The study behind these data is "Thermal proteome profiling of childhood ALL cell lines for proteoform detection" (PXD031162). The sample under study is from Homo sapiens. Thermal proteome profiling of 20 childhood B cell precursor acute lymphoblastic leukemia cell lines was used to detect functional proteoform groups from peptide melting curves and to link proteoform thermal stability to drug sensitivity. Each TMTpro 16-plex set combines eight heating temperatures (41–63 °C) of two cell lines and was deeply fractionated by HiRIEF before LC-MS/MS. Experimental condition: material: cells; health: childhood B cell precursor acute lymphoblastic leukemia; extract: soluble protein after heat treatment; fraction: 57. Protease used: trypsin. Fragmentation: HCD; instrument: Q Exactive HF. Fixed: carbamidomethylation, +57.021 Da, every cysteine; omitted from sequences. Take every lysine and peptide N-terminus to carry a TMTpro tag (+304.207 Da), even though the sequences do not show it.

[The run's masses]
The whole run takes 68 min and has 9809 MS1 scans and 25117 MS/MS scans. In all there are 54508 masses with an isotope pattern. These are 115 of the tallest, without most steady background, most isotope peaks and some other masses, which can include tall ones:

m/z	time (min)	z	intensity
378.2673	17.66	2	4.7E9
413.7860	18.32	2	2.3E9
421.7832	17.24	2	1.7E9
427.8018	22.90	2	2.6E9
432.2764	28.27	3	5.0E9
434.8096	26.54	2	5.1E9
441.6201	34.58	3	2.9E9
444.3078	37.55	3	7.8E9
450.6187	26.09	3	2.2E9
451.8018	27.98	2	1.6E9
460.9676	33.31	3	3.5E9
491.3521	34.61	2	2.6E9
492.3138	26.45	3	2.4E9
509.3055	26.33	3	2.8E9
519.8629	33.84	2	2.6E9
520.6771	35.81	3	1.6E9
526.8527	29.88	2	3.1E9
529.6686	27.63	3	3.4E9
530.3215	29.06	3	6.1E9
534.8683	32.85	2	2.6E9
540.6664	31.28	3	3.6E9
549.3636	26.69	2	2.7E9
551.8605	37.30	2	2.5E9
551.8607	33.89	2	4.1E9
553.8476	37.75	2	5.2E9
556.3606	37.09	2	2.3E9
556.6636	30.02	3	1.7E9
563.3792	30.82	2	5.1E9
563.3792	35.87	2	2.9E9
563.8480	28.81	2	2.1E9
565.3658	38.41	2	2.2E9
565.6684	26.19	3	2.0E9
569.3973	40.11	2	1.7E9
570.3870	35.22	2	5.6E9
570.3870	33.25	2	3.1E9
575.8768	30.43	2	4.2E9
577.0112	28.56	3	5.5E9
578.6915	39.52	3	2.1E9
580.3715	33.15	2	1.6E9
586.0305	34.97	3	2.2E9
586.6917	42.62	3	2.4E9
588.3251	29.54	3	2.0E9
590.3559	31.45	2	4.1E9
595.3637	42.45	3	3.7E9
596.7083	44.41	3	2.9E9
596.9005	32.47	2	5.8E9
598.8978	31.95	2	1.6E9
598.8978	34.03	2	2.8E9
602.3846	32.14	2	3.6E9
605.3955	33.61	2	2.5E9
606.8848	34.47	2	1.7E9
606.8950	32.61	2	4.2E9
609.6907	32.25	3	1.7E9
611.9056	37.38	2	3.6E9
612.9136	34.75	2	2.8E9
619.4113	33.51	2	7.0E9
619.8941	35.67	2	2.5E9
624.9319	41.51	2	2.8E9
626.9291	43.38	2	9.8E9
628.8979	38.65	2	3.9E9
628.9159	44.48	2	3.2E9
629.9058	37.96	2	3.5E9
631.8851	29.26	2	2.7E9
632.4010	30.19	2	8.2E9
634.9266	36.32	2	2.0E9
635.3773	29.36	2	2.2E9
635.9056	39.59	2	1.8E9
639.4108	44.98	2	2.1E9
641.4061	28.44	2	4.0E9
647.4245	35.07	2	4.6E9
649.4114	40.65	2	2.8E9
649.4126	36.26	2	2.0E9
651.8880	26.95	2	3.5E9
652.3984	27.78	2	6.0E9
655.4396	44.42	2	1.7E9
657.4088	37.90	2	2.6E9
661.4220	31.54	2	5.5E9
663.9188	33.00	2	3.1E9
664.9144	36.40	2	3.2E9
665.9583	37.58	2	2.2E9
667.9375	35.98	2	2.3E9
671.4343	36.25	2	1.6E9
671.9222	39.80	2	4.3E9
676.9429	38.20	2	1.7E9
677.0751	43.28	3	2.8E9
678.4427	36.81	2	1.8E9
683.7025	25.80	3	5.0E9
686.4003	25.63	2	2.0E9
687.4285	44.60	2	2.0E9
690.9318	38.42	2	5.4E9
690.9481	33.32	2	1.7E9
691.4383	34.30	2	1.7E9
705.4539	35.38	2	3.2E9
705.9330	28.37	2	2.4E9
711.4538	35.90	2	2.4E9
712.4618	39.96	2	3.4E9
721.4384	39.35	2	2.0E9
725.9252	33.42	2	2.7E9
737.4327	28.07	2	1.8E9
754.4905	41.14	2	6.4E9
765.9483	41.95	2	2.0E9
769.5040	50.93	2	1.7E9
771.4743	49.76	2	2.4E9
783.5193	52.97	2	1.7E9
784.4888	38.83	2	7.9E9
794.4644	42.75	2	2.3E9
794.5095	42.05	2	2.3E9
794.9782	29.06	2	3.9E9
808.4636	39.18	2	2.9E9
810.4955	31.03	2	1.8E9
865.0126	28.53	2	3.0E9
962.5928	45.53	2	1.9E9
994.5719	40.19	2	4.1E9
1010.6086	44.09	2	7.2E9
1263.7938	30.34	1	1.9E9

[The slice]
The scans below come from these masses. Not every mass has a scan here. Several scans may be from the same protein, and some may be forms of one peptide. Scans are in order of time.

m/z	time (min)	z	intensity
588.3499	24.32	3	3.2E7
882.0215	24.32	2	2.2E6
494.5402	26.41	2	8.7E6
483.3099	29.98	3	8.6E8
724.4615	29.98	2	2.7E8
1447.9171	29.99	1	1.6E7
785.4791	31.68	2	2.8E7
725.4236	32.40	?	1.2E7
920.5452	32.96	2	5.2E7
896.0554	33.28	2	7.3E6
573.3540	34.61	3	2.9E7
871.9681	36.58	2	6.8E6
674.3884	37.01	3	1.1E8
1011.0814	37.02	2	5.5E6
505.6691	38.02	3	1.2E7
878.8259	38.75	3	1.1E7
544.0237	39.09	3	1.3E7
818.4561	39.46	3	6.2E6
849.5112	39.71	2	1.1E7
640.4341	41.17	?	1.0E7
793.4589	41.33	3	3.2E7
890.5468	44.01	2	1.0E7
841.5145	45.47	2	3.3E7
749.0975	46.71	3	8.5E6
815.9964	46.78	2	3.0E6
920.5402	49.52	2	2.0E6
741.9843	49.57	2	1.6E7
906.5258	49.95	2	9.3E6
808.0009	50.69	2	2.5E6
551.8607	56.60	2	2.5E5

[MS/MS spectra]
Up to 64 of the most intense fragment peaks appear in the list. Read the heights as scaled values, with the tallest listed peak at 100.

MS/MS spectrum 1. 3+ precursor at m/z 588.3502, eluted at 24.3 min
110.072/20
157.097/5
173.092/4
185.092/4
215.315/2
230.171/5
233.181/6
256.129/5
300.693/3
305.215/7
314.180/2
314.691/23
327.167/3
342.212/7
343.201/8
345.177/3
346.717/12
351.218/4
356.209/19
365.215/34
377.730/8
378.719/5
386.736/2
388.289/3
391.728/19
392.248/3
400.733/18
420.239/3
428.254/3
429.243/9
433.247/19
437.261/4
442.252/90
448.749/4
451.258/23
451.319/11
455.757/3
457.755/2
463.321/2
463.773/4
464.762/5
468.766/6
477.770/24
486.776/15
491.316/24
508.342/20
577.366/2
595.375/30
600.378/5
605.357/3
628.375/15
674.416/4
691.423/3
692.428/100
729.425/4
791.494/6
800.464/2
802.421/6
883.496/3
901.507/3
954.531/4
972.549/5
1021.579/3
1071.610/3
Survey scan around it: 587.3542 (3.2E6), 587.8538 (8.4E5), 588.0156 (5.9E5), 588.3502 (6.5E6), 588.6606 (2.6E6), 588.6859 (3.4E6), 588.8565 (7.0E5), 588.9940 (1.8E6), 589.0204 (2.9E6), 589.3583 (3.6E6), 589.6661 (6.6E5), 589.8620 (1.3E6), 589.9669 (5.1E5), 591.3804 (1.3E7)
Shortlist:
* SVHTATAVPSGK - confident
Protein: DNA polymerase alpha catalytic subunit (POLA1, P09884)
Peak assignments: 110.072 -> Imm-H | 157.097 -> PS-CO internal | 173.092 -> TA internal | 185.092 -> PS internal | 305.215 -> intact tag | 314.691 -> b3++ | 343.201 -> ATAV internal | 345.177 -> TATA internal | 346.717 -> y4++ | 356.209 -> b4-H2O++ | 365.215 -> b4++ | 391.728 -> b5-H2O++ | 392.248 -> b1 | 400.733 -> b5++ | 442.252 -> b6-H2O++ | 451.258 -> b6++ | 451.319 -> y1 | 463.321 -> a2 | 477.770 -> b7-H2O++ | 486.776 -> b7++ | 491.316 -> b2 | 508.342 -> y2 | 577.366 -> y3-H2O | 595.375 -> y3 | 600.378 -> a3 | 628.375 -> b3 | 674.416 -> y4-H2O | 692.428 -> y4 | 729.425 -> b4 | 791.494 -> y5 | 800.464 -> b5 | 883.496 -> b6-H2O | 901.507 -> b6 | 954.531 -> b7-H2O | 972.549 -> b7 | 1071.610 -> b8

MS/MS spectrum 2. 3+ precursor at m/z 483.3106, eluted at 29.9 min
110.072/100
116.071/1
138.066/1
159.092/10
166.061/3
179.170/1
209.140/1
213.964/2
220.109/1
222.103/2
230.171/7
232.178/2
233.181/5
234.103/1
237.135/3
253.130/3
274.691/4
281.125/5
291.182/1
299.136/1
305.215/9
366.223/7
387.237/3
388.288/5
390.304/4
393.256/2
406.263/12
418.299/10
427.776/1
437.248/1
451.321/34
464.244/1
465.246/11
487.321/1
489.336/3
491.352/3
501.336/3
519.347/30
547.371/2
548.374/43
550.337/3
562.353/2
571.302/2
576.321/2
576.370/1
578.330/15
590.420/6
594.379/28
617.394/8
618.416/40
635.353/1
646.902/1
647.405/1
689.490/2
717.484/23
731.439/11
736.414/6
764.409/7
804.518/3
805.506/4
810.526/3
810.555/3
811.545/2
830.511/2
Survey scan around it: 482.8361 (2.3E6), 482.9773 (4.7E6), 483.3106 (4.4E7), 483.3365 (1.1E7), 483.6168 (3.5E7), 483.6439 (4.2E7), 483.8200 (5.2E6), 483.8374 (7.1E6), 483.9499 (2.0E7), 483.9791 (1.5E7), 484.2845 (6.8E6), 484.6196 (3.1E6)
Shortlist:
* TLVVHE[Methyl]K - probable
Protein: Superoxide dismutase [Cu-Zn] (SOD1, P00441)
Peak assignments: 110.072 -> Imm-H | 209.140 -> VH-CO internal | 237.135 -> VH internal | 253.130 -> HE[Methyl]-CO internal | 281.125 -> HE[Methyl] internal | 305.215 -> intact tag | 366.223 -> y3++ | 406.263 -> b1 | 427.776 -> b5++ | 451.321 -> y1 | 491.352 -> a2 | 501.336 -> b2-H2O | 519.347 -> b2 | 576.370 -> y2-H2O | 590.420 -> a3 | 594.379 -> y2 | 618.416 -> b3 | 689.490 -> a4 | 717.484 -> b4 | 731.439 -> y3 | 830.511 -> y4

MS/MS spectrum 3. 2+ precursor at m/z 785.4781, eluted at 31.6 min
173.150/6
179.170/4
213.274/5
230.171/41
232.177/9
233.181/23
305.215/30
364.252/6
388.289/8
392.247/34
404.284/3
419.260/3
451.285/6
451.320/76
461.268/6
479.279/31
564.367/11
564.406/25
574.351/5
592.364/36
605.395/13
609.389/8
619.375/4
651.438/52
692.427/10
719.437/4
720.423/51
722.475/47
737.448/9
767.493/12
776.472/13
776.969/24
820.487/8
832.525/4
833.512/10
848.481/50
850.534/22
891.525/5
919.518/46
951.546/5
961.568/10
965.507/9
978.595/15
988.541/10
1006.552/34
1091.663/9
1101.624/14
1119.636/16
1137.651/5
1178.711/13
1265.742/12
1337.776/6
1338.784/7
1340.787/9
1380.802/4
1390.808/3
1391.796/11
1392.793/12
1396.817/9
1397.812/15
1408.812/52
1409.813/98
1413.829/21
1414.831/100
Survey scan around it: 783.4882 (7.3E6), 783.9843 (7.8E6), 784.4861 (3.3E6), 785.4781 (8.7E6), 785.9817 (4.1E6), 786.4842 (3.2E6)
Shortlist:
* SSLQQASLK - confident
Protein: Stress-70 protein, mitochondrial (HSPA9, P38646)
Peak assignments: 305.215 -> intact tag | 364.252 -> a1 | 392.247 -> b1 | 451.285 -> a2 | 451.320 -> y1 | 461.268 -> b2-H2O | 479.279 -> b2 | 564.367 -> a3 | 564.406 -> y2 | 574.351 -> b3-H2O | 592.364 -> b3 | 651.438 -> y3 | 692.427 -> a4 | 720.423 -> b4 | 722.475 -> y4 | 776.472 -> prec-H2O++ | 776.969 -> prec-NH3++ | 820.487 -> a5 | 832.525 -> y5-H2O | 833.512 -> y5-NH3 | 848.481 -> b5 | 850.534 -> y5 | 891.525 -> a6 | 919.518 -> b6 | 961.568 -> y6-NH3 | 978.595 -> y6 | 988.541 -> b7-H2O | 1006.552 -> b7 | 1101.624 -> b8-H2O | 1119.636 -> b8 | 1178.711 -> y8

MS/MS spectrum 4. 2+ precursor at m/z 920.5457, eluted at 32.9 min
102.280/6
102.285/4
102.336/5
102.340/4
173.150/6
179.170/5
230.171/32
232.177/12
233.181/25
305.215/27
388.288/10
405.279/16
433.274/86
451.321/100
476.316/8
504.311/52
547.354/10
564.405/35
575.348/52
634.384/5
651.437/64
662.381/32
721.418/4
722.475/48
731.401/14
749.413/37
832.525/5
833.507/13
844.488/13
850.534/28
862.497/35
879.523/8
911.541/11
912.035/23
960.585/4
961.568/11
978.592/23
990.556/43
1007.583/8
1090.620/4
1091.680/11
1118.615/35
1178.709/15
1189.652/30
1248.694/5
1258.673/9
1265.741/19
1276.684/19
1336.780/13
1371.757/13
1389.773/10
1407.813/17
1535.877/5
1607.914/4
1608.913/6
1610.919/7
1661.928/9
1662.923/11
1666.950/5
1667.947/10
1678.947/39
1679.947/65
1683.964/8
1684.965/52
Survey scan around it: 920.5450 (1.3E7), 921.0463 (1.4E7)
Compared with scan 3, this peptide measures about 270.14 Da heavier. Shared peaks include that scan's y1, y2, y3, y4, y5, y6 and y8. Shifted by that mass: that scan's b1 to 662.381 (b4 here), b2 to 749.413 (b5 here), b3 to 862.497 (b6 here), b4 to 990.556 (b7 here), b5 to 1118.615 (b8 here).
Shortlist:
* QAASSLQQASLK - confident
Protein: Stress-70 protein, mitochondrial (HSPA9, P38646)
Peak assignments: 305.215 -> intact tag | 405.279 -> a1 | 433.274 -> b1 | 451.321 -> y1 | 476.316 -> a2 | 504.311 -> b2 | 547.354 -> a3 | 564.405 -> y2 | 575.348 -> b3 | 634.384 -> a4 | 651.437 -> y3 | 662.381 -> b4 | 721.418 -> a5 | 722.475 -> y4 | 731.401 -> b5-H2O | 749.413 -> b5 | 832.525 -> y5-H2O | 833.507 -> y5-NH3 | 844.488 -> b6-H2O | 850.534 -> y5 | 862.497 -> b6 | 911.541 -> prec-H2O++ | 912.035 -> prec-NH3++ | 960.585 -> y6-H2O | 961.568 -> y6-NH3 | 978.592 -> y6 | 990.556 -> b7 | 1090.620 -> a8 | 1091.680 -> y7 | 1118.615 -> b8 | 1178.709 -> y8 | 1189.652 -> b9 | 1248.694 -> a10 | 1258.673 -> b10-H2O | 1265.741 -> y9 | 1276.684 -> b10 | 1336.780 -> y10 | 1371.757 -> b11-H2O | 1389.773 -> b11 | 1407.813 -> y11

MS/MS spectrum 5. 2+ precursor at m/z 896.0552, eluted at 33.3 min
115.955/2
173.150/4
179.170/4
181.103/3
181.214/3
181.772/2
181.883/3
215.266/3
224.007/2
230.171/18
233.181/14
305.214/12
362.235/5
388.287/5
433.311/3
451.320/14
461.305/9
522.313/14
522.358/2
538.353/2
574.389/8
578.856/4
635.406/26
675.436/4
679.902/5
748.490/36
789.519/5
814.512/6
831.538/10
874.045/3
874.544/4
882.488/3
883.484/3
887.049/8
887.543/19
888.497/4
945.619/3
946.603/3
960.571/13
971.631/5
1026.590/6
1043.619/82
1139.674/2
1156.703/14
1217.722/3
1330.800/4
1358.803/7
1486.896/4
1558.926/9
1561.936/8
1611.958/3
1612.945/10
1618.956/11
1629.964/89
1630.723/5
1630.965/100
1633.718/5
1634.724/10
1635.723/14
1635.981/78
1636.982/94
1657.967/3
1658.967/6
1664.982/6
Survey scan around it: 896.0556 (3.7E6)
Shortlist:
* GVITRPDLPSK - confident
Protein: Structural maintenance of chromosomes flexible hinge domain-containing protein 1 (SMCHD1, A6NHR9)
Peak assignments: 305.214 -> intact tag | 362.235 -> b1 | 433.311 -> a2 | 451.320 -> y1 | 461.305 -> b2 | 522.313 -> b7++ | 538.353 -> y2 | 574.389 -> b3 | 578.856 -> b8++ | 635.406 -> y3 | 675.436 -> b4 | 748.490 -> y4 | 814.512 -> b5-NH3 | 831.538 -> b5 | 887.049 -> prec-H2O++ | 887.543 -> prec-NH3++ | 960.571 -> y6 | 1026.590 -> b7-NH3 | 1043.619 -> b7 | 1139.674 -> b8-NH3 | 1156.703 -> b8 | 1217.722 -> y8 | 1330.800 -> y9

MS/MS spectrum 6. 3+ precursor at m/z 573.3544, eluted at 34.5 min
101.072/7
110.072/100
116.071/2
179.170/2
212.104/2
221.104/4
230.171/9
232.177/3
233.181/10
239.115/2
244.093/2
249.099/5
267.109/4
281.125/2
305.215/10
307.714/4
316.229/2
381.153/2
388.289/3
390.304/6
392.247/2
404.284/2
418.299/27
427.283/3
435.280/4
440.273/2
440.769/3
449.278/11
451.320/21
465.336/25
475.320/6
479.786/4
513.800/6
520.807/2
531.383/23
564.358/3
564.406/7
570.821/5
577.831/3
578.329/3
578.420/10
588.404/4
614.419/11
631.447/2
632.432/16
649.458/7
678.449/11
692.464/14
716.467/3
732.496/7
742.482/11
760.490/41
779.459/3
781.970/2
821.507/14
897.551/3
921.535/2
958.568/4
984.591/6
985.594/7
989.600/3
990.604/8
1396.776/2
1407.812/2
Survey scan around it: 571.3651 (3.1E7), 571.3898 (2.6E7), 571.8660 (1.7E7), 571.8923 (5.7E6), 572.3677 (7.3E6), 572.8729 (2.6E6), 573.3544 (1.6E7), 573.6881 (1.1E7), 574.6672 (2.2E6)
Shortlist:
* LLTQHE[Methyl]NIK - likely
Protein: Spectrin beta chain, non-erythrocytic 1 (SPTBN1, Q01082), if the peptide is right
Peak assignments: 101.072 -> Imm-Q | 110.072 -> Imm-H | 281.125 -> HE[Methyl] internal | 305.215 -> intact tag | 390.304 -> a1 | 418.299 -> b1 | 440.273 -> b5-H2O++ | 440.769 -> b5-NH3++ | 449.278 -> b5++ | 451.320 -> y1 | 479.786 -> y5++ | 520.807 -> b6++ | 531.383 -> b2 | 564.406 -> y2 | 577.831 -> b7++ | 578.329 -> b7++ iso1 | 614.419 -> b3-H2O | 632.432 -> b3 | 678.449 -> y3 | 732.496 -> a4 | 742.482 -> b4-H2O | 760.490 -> b4 | 821.507 -> y4 | 897.551 -> b5 | 958.568 -> y5

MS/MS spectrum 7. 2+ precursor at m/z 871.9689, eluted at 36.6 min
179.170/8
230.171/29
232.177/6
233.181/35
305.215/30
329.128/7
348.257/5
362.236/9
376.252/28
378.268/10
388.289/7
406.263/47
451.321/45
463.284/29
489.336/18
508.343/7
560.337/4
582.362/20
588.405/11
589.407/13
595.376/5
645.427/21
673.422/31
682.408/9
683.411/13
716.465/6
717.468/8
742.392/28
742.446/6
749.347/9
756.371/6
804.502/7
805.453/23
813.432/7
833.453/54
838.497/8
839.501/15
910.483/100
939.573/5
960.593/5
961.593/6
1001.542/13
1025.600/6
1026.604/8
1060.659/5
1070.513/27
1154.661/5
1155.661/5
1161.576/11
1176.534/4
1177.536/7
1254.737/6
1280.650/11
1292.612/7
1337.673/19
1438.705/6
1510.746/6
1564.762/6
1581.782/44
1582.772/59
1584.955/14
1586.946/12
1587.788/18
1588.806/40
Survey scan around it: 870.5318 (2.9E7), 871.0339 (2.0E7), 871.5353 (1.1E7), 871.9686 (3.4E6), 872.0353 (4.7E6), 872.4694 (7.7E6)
Shortlist:
* TGPLCPACMK - confident
Protein: DNA polymerase alpha catalytic subunit (POLA1, P09884)
Peak assignments: 305.215 -> intact tag | 329.128 -> CPA internal | 378.268 -> a1 | 406.263 -> b1 | 451.321 -> y1 | 463.284 -> b2 | 560.337 -> b3 | 582.362 -> y2 | 645.427 -> a4 | 673.422 -> b4 | 742.392 -> y3 | 805.453 -> a5 | 813.432 -> y4 | 833.453 -> b5 | 910.483 -> y5 | 1001.542 -> b7 | 1070.513 -> y6 | 1161.576 -> b8 | 1280.650 -> y8 | 1292.612 -> b9 | 1337.673 -> y9

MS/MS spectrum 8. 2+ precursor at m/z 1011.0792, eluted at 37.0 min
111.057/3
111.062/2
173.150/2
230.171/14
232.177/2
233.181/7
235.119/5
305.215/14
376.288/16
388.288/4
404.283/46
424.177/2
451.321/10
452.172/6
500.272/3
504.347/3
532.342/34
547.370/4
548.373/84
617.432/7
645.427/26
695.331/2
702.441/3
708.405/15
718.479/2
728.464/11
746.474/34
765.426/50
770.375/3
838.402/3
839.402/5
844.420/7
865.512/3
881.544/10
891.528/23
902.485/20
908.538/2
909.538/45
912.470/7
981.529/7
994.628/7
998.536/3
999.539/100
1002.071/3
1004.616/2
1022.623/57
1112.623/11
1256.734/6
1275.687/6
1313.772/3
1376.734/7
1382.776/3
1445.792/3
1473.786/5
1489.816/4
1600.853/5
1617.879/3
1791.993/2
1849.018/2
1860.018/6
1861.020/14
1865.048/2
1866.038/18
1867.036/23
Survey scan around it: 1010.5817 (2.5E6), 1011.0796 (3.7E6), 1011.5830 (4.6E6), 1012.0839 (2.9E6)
Shortlist:
* VQLTYLPHGCPK - confident
Protein: Inositol hexakisphosphate and diphosphoinositol-pentakisphosphate kinase 2 (PPIP5K2, O43314)
Peak assignments: 235.119 -> PH internal | 305.215 -> intact tag | 376.288 -> a1 | 404.283 -> b1 | 451.321 -> y1 | 452.172 -> PHGC internal | 500.272 -> y6++ | 504.347 -> a2 | 532.342 -> b2 | 548.373 -> y2 | 617.432 -> a3 | 645.427 -> b3 | 708.405 -> y3 | 718.479 -> a4 | 728.464 -> b4-H2O | 746.474 -> b4 | 765.426 -> y4 | 881.544 -> a5 | 891.528 -> b5-H2O | 902.485 -> y5 | 909.538 -> b5 | 994.628 -> a6 | 999.539 -> y6 | 1002.071 -> prec-H2O++ | 1004.616 -> b6-H2O | 1022.623 -> b6 | 1112.623 -> y7 | 1256.734 -> b8 | 1275.687 -> y8 | 1376.734 -> y9 | 1445.792 -> a10 | 1473.786 -> b10 | 1489.816 -> y10 | 1600.853 -> y11-NH3 | 1617.879 -> y11

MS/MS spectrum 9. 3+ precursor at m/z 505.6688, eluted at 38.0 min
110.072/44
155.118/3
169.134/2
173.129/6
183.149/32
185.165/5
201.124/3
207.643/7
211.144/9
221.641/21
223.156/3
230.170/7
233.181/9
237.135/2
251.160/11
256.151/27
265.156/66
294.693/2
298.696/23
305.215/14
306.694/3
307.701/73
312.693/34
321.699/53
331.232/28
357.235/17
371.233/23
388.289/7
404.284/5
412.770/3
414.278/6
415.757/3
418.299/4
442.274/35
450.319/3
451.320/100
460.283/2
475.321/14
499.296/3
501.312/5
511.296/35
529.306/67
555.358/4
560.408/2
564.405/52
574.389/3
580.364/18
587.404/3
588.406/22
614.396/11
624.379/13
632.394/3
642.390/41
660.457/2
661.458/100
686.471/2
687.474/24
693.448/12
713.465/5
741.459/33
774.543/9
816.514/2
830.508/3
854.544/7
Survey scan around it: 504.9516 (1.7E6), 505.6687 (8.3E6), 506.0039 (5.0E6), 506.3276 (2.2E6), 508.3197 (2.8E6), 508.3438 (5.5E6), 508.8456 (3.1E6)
Shortlist:
* HSIVLPLK - confident
Protein: Protein transport protein Sec31A (SEC31A, O94979)
Peak assignments: 110.072 -> Imm-H | 173.129 -> SI-CO internal | 183.149 -> LP-CO internal | 201.124 -> SI internal | 211.144 -> LP internal | 221.641 -> b1++ | 256.151 -> b2-H2O++ | 265.156 -> b2++ | 305.215 -> intact tag | 312.693 -> b3-H2O++ | 321.699 -> b3++ | 331.232 -> y3++ | 371.233 -> b4++ | 414.278 -> a1 | 442.274 -> b1 | 451.320 -> y1 | 501.312 -> a2 | 511.296 -> b2-H2O | 529.306 -> b2 | 564.405 -> y2 | 614.396 -> a3 | 624.379 -> b3-H2O | 642.390 -> b3 | 661.458 -> y3 | 713.465 -> a4 | 741.459 -> b4 | 774.543 -> y4 | 854.544 -> b5

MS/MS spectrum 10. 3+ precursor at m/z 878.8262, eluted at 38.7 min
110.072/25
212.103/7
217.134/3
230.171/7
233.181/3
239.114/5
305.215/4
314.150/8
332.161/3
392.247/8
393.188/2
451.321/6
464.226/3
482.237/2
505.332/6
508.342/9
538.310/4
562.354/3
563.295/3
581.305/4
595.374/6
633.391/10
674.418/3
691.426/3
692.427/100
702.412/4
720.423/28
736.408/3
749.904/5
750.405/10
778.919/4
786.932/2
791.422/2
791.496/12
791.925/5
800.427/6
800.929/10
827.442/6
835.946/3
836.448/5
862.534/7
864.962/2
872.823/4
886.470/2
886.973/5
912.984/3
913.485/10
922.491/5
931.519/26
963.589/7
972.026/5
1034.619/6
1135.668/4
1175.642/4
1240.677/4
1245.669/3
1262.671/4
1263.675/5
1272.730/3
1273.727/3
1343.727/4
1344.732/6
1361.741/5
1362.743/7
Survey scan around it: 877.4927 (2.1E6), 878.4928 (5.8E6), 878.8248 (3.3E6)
Shortlist:
* SIGASPNPFSVHTATAVPSGK selected as M+1 - confident
Protein: DNA polymerase alpha catalytic subunit (POLA1, P09884)
Peak assignments: 110.072 -> Imm-H | 212.103 -> PN internal | 239.114 -> HT internal | 305.215 -> intact tag | 314.150 -> PFS-H2O internal | 332.161 -> PFS internal | 392.247 -> b1 | 451.321 -> y1 | 505.332 -> b2 | 508.342 -> y2 | 562.354 -> b3 | 595.374 -> y3 | 633.391 -> b4 | 674.418 -> y4-H2O | 692.427 -> y4 | 702.412 -> b5-H2O | 720.423 -> b5 | 749.904 -> b12++ | 750.405 -> b12++ iso1 | 791.422 -> b13-H2O++ | 791.496 -> y5 | 791.925 -> b13-H2O++ iso1 | 800.427 -> b13++ | 800.929 -> b13++ iso1 | 835.946 -> b14++ | 836.448 -> b14++ iso1 | 862.534 -> y6 | 872.823 -> prec-NH3+++ | 886.470 -> b15++ | 886.973 -> b15++ iso1 | 912.984 -> b16-H2O++ | 913.485 -> b16-H2O++ iso1 | 931.519 -> b7 | 963.589 -> y7 | 1034.619 -> y8 | 1135.668 -> y9 | 1175.642 -> b9 | 1262.671 -> b10 | 1263.675 -> b10 iso1 | 1272.730 -> y10 | 1273.727 -> y10 iso1 | 1343.727 -> b11-H2O | 1344.732 -> b11-H2O iso1 | 1361.741 -> b11 | 1362.743 -> b11 iso1

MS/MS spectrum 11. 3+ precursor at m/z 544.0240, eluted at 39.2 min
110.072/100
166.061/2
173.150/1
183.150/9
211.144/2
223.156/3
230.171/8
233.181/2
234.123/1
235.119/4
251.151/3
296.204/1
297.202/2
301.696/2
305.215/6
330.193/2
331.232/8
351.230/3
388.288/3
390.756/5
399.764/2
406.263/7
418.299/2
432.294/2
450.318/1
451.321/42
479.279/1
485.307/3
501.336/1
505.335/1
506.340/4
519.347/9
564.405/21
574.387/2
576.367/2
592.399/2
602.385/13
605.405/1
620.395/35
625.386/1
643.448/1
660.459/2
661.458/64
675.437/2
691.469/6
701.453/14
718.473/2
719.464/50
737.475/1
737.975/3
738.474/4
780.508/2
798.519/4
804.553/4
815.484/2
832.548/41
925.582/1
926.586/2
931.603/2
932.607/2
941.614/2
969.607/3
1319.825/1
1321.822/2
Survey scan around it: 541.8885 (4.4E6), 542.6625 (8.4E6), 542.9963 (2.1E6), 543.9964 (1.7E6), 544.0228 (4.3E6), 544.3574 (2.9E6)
Shortlist:
* TLTVLHPLK - confident
Protein: Protein YIPF5 (YIPF5, Q969M3)
Peak assignments: 110.072 -> Imm-H | 183.150 -> PL-CO internal | 211.144 -> PL internal | 223.156 -> LH-CO internal | 235.119 -> HP internal | 251.151 -> LH internal | 305.215 -> intact tag | 331.232 -> y3++ | 399.764 -> y4++ | 406.263 -> b1 | 451.321 -> y1 | 485.307 -> b6++ | 501.336 -> b2-H2O | 519.347 -> b2 | 564.405 -> y2 | 592.399 -> a3 | 602.385 -> b3-H2O | 620.395 -> b3 | 643.448 -> y3-H2O | 661.458 -> y3 | 691.469 -> a4 | 701.453 -> b4-H2O | 719.464 -> b4 | 780.508 -> y4-H2O | 798.519 -> y4 | 804.553 -> a5 | 832.548 -> b5 | 941.614 -> a6 | 969.607 -> b6

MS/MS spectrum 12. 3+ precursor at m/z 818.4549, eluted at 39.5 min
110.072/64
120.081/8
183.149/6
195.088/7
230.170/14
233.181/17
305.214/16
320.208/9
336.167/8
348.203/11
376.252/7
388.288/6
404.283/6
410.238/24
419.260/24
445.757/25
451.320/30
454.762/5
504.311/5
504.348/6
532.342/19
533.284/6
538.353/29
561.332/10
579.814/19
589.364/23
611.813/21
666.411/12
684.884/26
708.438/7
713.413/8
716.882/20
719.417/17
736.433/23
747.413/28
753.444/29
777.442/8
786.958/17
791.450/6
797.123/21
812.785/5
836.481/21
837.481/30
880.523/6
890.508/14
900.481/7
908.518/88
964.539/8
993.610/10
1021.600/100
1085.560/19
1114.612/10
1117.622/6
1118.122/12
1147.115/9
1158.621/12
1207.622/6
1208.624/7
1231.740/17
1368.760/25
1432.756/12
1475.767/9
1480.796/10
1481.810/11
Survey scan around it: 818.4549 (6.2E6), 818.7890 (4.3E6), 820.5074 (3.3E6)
Shortlist:
* NLGFTAIPLHGQM[Oxidation]SQSK - confident
Protein: Probable ATP-dependent RNA helicase DDX47 (DDX47, Q9H0S4)
Peak assignments: 110.072 -> Imm-H | 120.081 -> Imm-F | 195.088 -> HG internal | 305.214 -> intact tag | 348.203 -> PLH internal | 419.260 -> b1 | 451.320 -> y1 | 504.348 -> a2 | 532.342 -> b2 | 533.284 -> PLHGQ internal | 538.353 -> y2 | 579.814 -> y8-CH4SO++ | 589.364 -> b3 | 611.813 -> y8++ | 666.411 -> y3 | 684.884 -> y10-CH4SO++ | 708.438 -> a4 | 713.413 -> b11++ | 716.882 -> y10++ | 736.433 -> b4 | 753.444 -> y4 | 777.442 -> b12++ | 797.123 -> prec-CH4SO+++ | 812.785 -> prec-NH3+++ | 836.481 -> y5-CH4SO | 837.481 -> b5 | 880.523 -> a6 | 890.508 -> b6-H2O | 900.481 -> y5 | 908.518 -> b6 | 964.539 -> y6-CH4SO | 993.610 -> a7 | 1021.600 -> b7 | 1085.560 -> y7 | 1158.621 -> y8-CH4SO | 1231.740 -> b9 | 1368.760 -> y10-CH4SO | 1432.756 -> y10

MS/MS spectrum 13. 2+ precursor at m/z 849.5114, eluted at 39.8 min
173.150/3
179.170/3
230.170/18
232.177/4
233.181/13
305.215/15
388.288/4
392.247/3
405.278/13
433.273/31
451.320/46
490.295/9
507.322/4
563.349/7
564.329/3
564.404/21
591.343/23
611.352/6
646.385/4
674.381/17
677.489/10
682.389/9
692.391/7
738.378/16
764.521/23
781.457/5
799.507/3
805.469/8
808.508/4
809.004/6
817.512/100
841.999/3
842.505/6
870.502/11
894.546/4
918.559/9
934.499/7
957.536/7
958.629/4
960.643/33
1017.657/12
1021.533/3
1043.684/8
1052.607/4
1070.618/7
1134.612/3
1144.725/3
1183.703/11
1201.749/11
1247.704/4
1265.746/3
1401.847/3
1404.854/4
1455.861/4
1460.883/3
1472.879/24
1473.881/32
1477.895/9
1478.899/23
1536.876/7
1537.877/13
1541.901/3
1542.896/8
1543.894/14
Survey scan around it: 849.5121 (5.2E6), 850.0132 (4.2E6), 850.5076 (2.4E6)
Shortlist:
* QGTM[Oxidation]PVSLLK - confident
Protein: Nucleoporin Nup43 (NUP43, Q8NFH3)
Peak assignments: 305.215 -> intact tag | 405.278 -> a1 | 433.273 -> b1 | 451.320 -> y1 | 490.295 -> b2 | 563.349 -> a3 | 564.404 -> y2 | 591.343 -> b3 | 674.381 -> b4-CH4SO | 677.489 -> y3 | 738.378 -> b4 | 764.521 -> y4 | 817.512 -> prec-CH4SO++ | 870.502 -> b6-CH4SO | 934.499 -> b6 | 957.536 -> b7-CH4SO | 960.643 -> y6 | 1021.533 -> b7 | 1043.684 -> y7-CH4SO | 1070.618 -> b8-CH4SO | 1134.612 -> b8 | 1144.725 -> y8-CH4SO | 1183.703 -> b9-CH4SO | 1201.749 -> y9-CH4SO | 1247.704 -> b9 | 1265.746 -> y9

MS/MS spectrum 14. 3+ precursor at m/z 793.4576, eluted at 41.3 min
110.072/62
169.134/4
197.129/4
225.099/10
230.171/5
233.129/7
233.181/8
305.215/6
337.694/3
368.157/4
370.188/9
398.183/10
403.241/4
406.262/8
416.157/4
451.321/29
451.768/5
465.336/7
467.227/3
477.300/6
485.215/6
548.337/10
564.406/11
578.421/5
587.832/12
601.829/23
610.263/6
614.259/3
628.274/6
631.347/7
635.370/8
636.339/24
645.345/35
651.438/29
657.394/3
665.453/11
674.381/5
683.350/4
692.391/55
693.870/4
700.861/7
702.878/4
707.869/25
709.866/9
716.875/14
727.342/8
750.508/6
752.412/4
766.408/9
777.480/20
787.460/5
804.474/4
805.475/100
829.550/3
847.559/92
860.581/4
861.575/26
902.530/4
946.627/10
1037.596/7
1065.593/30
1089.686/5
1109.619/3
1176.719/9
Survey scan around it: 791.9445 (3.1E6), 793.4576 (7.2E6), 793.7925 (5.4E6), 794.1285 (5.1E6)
Shortlist:
* TAASGIPYHSE[Methyl]VPVSLK - probable
Protein: Spectrin beta chain, non-erythrocytic 1 (SPTBN1, Q01082)
Peak assignments: 110.072 -> Imm-H | 169.134 -> VP-CO internal | 197.129 -> VP internal | 225.099 -> HS internal | 305.215 -> intact tag | 368.157 -> HSE[Methyl] internal | 398.183 -> PYH internal | 406.262 -> b1 | 451.321 -> y1 | 467.227 -> HSE[Methyl]V internal | 477.300 -> b2 | 485.215 -> PYHS internal | 548.337 -> b3 | 564.406 -> y2 | 601.829 -> b9++ | 628.274 -> PYHSE[Methyl] internal | 635.370 -> b4 | 636.339 -> b10-H2O++ | 645.345 -> b10++ | 651.438 -> y3 | 657.394 -> y9++ | 674.381 -> b5-H2O | 692.391 -> b5 | 707.869 -> b11-H2O++ | 716.875 -> b11++ | 727.342 -> PYHSE[Methyl]V internal | 750.508 -> y4 | 766.408 -> b12++ | 777.480 -> a6 | 805.475 -> b6 | 829.550 -> y5-H2O | 847.559 -> y5 | 902.530 -> b7 | 946.627 -> y6 | 1037.596 -> a8 | 1065.593 -> b8 | 1089.686 -> y7 | 1176.719 -> y8

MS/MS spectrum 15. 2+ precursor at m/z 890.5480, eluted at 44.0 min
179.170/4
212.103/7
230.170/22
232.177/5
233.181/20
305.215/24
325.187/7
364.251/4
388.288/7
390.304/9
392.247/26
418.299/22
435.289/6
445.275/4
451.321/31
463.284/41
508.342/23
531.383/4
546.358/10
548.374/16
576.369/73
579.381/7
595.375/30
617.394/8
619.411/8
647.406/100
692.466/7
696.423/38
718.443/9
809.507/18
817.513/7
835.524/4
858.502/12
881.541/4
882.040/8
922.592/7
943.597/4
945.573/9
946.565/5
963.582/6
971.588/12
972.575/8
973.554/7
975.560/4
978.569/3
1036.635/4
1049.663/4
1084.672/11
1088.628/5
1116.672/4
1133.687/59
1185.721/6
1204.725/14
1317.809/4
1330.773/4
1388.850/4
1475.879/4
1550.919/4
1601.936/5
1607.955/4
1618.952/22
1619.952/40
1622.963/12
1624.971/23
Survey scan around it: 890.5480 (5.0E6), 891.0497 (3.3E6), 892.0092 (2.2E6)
Shortlist:
* SALAPNLLTSGK - confident
Protein: DNA-directed RNA polymerase I subunit RPA34 (POLR1G, O15446)
Peak assignments: 212.103 -> PN internal | 305.215 -> intact tag | 325.187 -> PNL internal | 364.251 -> a1 | 392.247 -> b1 | 435.289 -> a2 | 445.275 -> b2-H2O | 451.321 -> y1 | 463.284 -> b2 | 508.342 -> y2 | 548.374 -> a3 | 576.369 -> b3 | 595.375 -> y3 | 619.411 -> a4 | 647.406 -> b4 | 696.423 -> y4 | 809.507 -> y5 | 858.502 -> b6 | 881.541 -> prec-H2O++ | 882.040 -> prec-NH3++ | 922.592 -> y6 | 943.597 -> a7 | 971.588 -> b7 | 1036.635 -> y7 | 1084.672 -> b8 | 1133.687 -> y8 | 1185.721 -> b9 | 1204.725 -> y9 | 1317.809 -> y10 | 1388.850 -> y11

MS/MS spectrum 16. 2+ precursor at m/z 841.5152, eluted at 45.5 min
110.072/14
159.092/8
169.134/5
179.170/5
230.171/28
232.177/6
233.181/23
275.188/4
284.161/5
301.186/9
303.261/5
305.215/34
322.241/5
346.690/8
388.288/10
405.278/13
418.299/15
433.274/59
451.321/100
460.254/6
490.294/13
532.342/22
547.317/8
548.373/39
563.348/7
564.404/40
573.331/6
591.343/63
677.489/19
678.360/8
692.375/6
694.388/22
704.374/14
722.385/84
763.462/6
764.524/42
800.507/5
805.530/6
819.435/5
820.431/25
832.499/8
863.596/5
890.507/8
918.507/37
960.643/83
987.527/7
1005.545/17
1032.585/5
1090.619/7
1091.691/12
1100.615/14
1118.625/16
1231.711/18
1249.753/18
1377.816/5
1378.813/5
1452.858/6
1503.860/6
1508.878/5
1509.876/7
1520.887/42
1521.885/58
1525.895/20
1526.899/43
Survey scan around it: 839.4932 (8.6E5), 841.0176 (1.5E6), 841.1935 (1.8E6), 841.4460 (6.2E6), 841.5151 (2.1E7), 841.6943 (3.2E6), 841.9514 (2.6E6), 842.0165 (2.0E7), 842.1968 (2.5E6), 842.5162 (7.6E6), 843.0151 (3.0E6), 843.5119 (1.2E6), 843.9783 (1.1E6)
Compared with scan 13, the neutral mass is about 15.99 Da lighter. The peaks in common include scan 13's b1, b2, b3, y1, y2, y3, y4 and y6. Moved by the same mass: scan 13's b4 to 722.385, b6 to 918.507, b7 to 1005.545, b8 to 1118.625, b9 to 1231.711.
Shortlist:
* QGTMPVSLLK - confident
Protein: Nucleoporin Nup43 (NUP43, Q8NFH3)
Peak assignments: 284.161 -> PVS internal | 305.215 -> intact tag | 405.278 -> a1 | 433.274 -> b1 | 451.321 -> y1 | 490.294 -> b2 | 563.348 -> a3 | 564.404 -> y2 | 573.331 -> b3-H2O | 591.343 -> b3 | 677.489 -> y3 | 694.388 -> a4 | 704.374 -> b4-H2O | 722.385 -> b4 | 764.524 -> y4 | 819.435 -> b5 | 863.596 -> y5 | 890.507 -> a6 | 918.507 -> b6 | 960.643 -> y6 | 987.527 -> b7-H2O | 1005.545 -> b7 | 1091.691 -> y7 | 1100.615 -> b8-H2O | 1118.625 -> b8 | 1231.711 -> b9 | 1249.753 -> y9

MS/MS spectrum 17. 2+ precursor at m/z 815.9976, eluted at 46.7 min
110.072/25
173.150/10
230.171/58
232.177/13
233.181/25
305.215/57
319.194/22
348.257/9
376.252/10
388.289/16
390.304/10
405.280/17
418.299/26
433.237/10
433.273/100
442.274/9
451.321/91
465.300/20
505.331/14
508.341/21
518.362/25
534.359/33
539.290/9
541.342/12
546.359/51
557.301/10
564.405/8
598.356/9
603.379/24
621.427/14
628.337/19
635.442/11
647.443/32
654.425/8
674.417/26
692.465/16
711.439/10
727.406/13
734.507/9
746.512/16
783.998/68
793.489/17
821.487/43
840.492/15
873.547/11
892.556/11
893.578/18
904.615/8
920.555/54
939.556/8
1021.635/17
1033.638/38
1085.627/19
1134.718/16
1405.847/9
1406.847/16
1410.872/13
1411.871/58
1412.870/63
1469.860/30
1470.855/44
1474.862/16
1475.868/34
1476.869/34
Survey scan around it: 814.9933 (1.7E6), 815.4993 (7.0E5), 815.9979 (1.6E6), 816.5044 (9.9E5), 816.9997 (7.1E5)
Shortlist:
* QIGAFVLM[Oxidation]K - confident
Protein: Stress-70 protein, mitochondrial (HSPA9, P38646)
Peak assignments: 305.215 -> intact tag | 405.280 -> a1 | 433.273 -> b1 | 451.321 -> y1 | 518.362 -> a2 | 534.359 -> y2-CH4SO | 546.359 -> b2 | 598.356 -> y2 | 603.379 -> b3 | 647.443 -> y3-CH4SO | 674.417 -> b4 | 711.439 -> y3 | 746.512 -> y4-CH4SO | 783.998 -> prec-CH4SO++ | 793.489 -> y4-NH3 | 821.487 -> b5 | 892.556 -> a6 | 893.578 -> y5-CH4SO | 920.555 -> b6 | 1021.635 -> y7-CH4SO | 1033.638 -> b7 | 1085.627 -> y7 | 1134.718 -> y8-CH4SO

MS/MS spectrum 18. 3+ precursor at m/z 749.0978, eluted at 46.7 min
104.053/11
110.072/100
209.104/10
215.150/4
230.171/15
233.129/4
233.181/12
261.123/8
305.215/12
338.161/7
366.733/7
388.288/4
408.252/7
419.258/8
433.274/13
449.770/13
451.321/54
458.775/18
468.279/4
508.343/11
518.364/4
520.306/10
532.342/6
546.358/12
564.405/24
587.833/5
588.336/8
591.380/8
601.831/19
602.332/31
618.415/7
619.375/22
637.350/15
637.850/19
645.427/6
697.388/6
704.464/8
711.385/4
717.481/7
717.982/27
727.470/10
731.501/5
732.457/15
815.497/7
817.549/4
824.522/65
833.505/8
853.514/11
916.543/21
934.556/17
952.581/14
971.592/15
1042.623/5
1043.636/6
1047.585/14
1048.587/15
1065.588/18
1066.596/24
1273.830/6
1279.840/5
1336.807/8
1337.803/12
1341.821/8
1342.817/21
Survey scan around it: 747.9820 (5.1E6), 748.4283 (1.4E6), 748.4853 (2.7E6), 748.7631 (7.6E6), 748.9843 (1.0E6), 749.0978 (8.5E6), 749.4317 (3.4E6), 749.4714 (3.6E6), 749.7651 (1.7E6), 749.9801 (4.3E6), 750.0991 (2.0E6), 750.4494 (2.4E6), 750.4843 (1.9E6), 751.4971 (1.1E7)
Shortlist:
* NTVLTTMHAFPYIK selected as M+1 - confident
Protein: Dedicator of cytokinesis protein 8 (DOCK8, Q8NF50)
Peak assignments: 104.053 -> Imm-M | 110.072 -> Imm-H | 209.104 -> HA internal | 233.129 -> PY-CO internal | 261.123 -> PY internal | 305.215 -> intact tag | 419.258 -> b1 | 451.321 -> y1 | 520.306 -> b2 | 564.405 -> y2 | 591.380 -> a3 | 601.831 -> b8++ | 602.332 -> b8++ iso1 | 619.375 -> b3 | 637.350 -> b9++ | 637.850 -> b9++ iso1 | 697.388 -> y9-H2O++ | 704.464 -> a4 | 727.470 -> y3 | 732.457 -> b4 | 815.497 -> b5-H2O | 824.522 -> y4 | 833.505 -> b5 | 916.543 -> b6-H2O | 934.556 -> b6 | 971.592 -> y5 | 1042.623 -> y6 | 1043.636 -> y6 iso1 | 1047.585 -> b7-H2O | 1048.587 -> b7-H2O iso1 | 1065.588 -> b7 | 1066.596 -> b7 iso1

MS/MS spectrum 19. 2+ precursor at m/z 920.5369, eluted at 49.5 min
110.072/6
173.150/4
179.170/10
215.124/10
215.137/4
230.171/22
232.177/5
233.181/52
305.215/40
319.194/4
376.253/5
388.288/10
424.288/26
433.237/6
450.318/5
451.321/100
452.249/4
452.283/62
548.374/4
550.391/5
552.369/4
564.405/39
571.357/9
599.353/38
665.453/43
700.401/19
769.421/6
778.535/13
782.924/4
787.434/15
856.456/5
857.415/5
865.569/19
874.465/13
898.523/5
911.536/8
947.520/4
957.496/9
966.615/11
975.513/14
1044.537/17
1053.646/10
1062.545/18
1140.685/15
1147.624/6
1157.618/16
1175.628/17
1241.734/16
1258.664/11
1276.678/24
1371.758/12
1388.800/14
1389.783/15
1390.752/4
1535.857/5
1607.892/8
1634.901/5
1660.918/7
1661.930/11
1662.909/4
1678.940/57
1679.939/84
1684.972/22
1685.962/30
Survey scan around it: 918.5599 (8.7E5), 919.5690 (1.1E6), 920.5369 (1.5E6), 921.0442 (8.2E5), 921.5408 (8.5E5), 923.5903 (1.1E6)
Shortlist:
* FFTSSTSLTLK - confident
Protein: Nuclear pore complex protein Nup88 (NUP88, Q99567)
Peak assignments: 305.215 -> intact tag | 424.288 -> a1 | 451.321 -> y1 | 452.283 -> b1 | 564.405 -> y2 | 571.357 -> a2 | 599.353 -> b2 | 665.453 -> y3 | 700.401 -> b3 | 769.421 -> b4-H2O | 778.535 -> y4 | 787.434 -> b4 | 856.456 -> b5-H2O | 865.569 -> y5 | 874.465 -> b5 | 911.536 -> prec-H2O++ | 947.520 -> a6 | 957.496 -> b6-H2O | 966.615 -> y6 | 975.513 -> b6 | 1044.537 -> b7-H2O | 1053.646 -> y7 | 1062.545 -> b7 | 1140.685 -> y8 | 1157.618 -> b8-H2O | 1175.628 -> b8 | 1241.734 -> y9 | 1258.664 -> b9-H2O | 1276.678 -> b9 | 1371.758 -> b10-H2O | 1388.800 -> y10

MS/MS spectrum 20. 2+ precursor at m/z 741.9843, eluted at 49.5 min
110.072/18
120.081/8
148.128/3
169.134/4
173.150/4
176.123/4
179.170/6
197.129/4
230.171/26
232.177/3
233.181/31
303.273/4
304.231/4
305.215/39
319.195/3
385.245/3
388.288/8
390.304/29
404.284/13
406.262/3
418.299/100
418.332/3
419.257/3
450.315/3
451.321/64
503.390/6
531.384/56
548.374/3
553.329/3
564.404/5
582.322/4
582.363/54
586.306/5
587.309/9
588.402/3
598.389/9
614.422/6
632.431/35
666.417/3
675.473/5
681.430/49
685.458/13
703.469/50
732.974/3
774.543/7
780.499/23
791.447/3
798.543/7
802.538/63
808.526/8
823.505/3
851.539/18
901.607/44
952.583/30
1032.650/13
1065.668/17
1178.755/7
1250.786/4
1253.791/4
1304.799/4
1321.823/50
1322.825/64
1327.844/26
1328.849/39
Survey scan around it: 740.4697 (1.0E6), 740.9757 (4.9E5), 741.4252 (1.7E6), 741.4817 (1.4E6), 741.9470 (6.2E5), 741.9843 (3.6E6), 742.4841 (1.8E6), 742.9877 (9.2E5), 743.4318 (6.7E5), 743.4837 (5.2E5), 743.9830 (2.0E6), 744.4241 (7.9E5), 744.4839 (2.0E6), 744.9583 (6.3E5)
Shortlist:
* LITAVVMK - confident
Protein: Protein transport protein Sec31A (SEC31A, O94979)
Peak assignments: 305.215 -> intact tag | 385.245 -> ITAV internal | 390.304 -> a1 | 418.299 -> b1 | 451.321 -> y1 | 503.390 -> a2 | 531.384 -> b2 | 582.363 -> y2 | 614.422 -> b3-H2O | 632.431 -> b3 | 675.473 -> a4 | 681.430 -> y3 | 685.458 -> b4-H2O | 703.469 -> b4 | 732.974 -> prec-H2O++ | 774.543 -> a5 | 780.499 -> y4 | 802.538 -> b5 | 851.539 -> y5 | 901.607 -> b6 | 952.583 -> y6 | 1032.650 -> b7 | 1065.668 -> y7

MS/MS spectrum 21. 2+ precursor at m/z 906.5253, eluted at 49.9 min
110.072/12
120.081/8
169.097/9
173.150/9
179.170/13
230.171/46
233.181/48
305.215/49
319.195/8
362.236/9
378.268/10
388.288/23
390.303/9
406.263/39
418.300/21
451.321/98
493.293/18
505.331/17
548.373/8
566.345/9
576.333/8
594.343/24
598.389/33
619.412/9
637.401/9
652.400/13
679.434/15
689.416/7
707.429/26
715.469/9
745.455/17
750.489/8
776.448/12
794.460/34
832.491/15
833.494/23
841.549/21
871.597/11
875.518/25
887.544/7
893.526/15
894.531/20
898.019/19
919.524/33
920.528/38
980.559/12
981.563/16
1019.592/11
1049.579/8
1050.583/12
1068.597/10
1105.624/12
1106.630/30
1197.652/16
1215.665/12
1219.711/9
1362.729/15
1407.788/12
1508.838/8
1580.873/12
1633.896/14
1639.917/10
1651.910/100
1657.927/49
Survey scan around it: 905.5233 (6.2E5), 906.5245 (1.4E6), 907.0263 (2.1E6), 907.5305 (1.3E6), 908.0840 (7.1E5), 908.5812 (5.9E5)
Shortlist:
* TSTLSVSSFFK - confident
Protein: Dedicator of cytokinesis protein 8 (DOCK8, Q8NF50)
Peak assignments: 120.081 -> Imm-F | 305.215 -> intact tag | 378.268 -> a1 | 406.263 -> b1 | 451.321 -> y1 | 493.293 -> b2 | 566.345 -> a3 | 576.333 -> b3-H2O | 594.343 -> b3 | 598.389 -> y2 | 679.434 -> a4 | 689.416 -> b4-H2O | 707.429 -> b4 | 745.455 -> y3 | 776.448 -> b5-H2O | 794.460 -> b5 | 832.491 -> y4 | 875.518 -> b6-H2O | 893.526 -> b6 | 898.019 -> prec-NH3++ | 919.524 -> y5 | 920.528 -> y5 iso1 | 980.559 -> b7 | 1049.579 -> b8-H2O | 1105.624 -> y7

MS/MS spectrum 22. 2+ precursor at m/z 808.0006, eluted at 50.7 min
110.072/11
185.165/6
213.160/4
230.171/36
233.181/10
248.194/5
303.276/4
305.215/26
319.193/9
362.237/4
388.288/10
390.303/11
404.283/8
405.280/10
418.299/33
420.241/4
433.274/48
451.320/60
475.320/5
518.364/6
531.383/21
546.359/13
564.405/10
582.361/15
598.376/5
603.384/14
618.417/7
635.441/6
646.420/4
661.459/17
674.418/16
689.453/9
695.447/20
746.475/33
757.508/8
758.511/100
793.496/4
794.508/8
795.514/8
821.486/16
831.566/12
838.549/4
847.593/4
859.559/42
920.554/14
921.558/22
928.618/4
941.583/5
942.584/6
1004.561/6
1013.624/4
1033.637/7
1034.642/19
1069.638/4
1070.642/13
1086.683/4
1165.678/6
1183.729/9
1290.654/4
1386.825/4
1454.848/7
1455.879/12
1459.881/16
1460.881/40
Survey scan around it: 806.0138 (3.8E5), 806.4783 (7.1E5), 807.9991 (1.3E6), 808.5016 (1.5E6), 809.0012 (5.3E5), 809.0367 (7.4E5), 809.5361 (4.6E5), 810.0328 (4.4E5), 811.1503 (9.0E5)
Against scan 17, this peptide measures about 15.99 Da lighter. Shared peaks include that scan's b1, b2, b3, b4, b5, b6, b7 and y1. Moved by the same mass: scan 17's y2 to 582.361, y3 to 695.447, y7 to 1069.638.
Shortlist:
* QIGAFVLMK - confident
Protein: Stress-70 protein, mitochondrial (HSPA9, P38646)
Peak assignments: 305.215 -> intact tag | 405.280 -> a1 | 433.274 -> b1 | 451.320 -> y1 | 518.364 -> a2 | 546.359 -> b2 | 582.361 -> y2 | 603.384 -> b3 | 646.420 -> a4 | 674.418 -> b4 | 695.447 -> y3 | 793.496 -> a5 | 794.508 -> y4 | 795.514 -> y4 iso1 | 821.486 -> b5 | 920.554 -> b6 | 941.583 -> y5 | 942.584 -> y5 iso1 | 1033.637 -> b7 | 1069.638 -> y7

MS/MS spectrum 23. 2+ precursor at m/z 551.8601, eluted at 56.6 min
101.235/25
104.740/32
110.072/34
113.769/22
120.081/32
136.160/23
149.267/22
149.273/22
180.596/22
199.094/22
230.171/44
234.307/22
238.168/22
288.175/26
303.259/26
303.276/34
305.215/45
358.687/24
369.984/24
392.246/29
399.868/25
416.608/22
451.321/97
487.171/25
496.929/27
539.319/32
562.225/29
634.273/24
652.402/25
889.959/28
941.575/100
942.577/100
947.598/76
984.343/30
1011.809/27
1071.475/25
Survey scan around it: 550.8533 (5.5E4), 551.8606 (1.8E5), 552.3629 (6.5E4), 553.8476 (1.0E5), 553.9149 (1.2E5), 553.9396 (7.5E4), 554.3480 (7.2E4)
Shortlist: none found

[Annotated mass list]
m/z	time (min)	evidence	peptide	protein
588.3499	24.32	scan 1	SVHTATAVPSGK	POLA1
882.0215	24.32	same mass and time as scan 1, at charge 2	SVHTATAVPSGK	POLA1
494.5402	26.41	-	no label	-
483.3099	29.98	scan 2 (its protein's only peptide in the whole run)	TLVVHE[Methyl]K	SOD1 (rests on one peptide)
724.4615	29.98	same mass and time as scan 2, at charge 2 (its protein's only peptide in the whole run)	TLVVHE[Methyl]K	SOD1 (rests on one peptide)
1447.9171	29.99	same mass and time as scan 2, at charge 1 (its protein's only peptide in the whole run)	TLVVHE[Methyl]K	SOD1 (rests on one peptide)
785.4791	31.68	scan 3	SSLQQASLK	HSPA9
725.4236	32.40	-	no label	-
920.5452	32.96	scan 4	QAASSLQQASLK	HSPA9
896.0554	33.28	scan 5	GVITRPDLPSK	SMCHD1
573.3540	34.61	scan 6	LLTQHE[Methyl]NIK (uncertain)	SPTBN1, if the peptide is right
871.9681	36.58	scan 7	TGPLCPACMK	POLA1
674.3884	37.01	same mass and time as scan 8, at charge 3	VQLTYLPHGCPK	PPIP5K2
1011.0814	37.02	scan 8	VQLTYLPHGCPK	PPIP5K2
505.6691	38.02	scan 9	HSIVLPLK	SEC31A
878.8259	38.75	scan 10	SIGASPNPFSVHTATAVPSGK selected as M+1	POLA1
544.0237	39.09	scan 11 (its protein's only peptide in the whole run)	TLTVLHPLK	YIPF5 (rests on one peptide)
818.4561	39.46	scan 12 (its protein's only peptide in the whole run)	NLGFTAIPLHGQM[Oxidation]SQSK	DDX47 (rests on one peptide)
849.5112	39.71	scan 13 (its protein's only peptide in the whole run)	QGTM[Oxidation]PVSLLK	NUP43 (rests on one peptide)
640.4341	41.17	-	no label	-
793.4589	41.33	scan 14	TAASGIPYHSE[Methyl]VPVSLK	SPTBN1
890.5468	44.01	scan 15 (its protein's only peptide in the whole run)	SALAPNLLTSGK	POLR1G (rests on one peptide)
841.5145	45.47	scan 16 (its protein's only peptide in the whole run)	QGTMPVSLLK	NUP43 (rests on one peptide)
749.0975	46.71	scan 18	NTVLTTMHAFPYIK selected as M+1	DOCK8
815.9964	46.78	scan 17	QIGAFVLM[Oxidation]K	HSPA9
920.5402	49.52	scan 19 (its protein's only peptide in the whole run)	FFTSSTSLTLK	NUP88 (rests on one peptide)
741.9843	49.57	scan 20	LITAVVMK	SEC31A
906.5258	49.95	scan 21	TSTLSVSSFFK	DOCK8
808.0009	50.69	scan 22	QIGAFVLMK	HSPA9
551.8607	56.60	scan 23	no label	-

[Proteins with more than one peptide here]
- Scans 1, 7 and 10: 3 peptides of DNA polymerase alpha catalytic subunit (POLA1, P09884). These scans cover residues 186-206 and 1367-1376 of its 1462 residues.
- Scans 3, 4, 17 and 22: 3 peptides of Stress-70 protein, mitochondrial (HSPA9, P38646). These scans cover residues 165-173 and 635-646 of its 679 residues.
- Scans 9 and 20: 2 peptides of Protein transport protein Sec31A (SEC31A, O94979). These scans cover residues 377-384 and 628-635 of its 1220 residues.
- Scans 18 and 21: 2 peptides of Dedicator of cytokinesis protein 8 (DOCK8, Q8NF50). These scans cover residues 463-473 and 1916-1929 of its 2099 residues.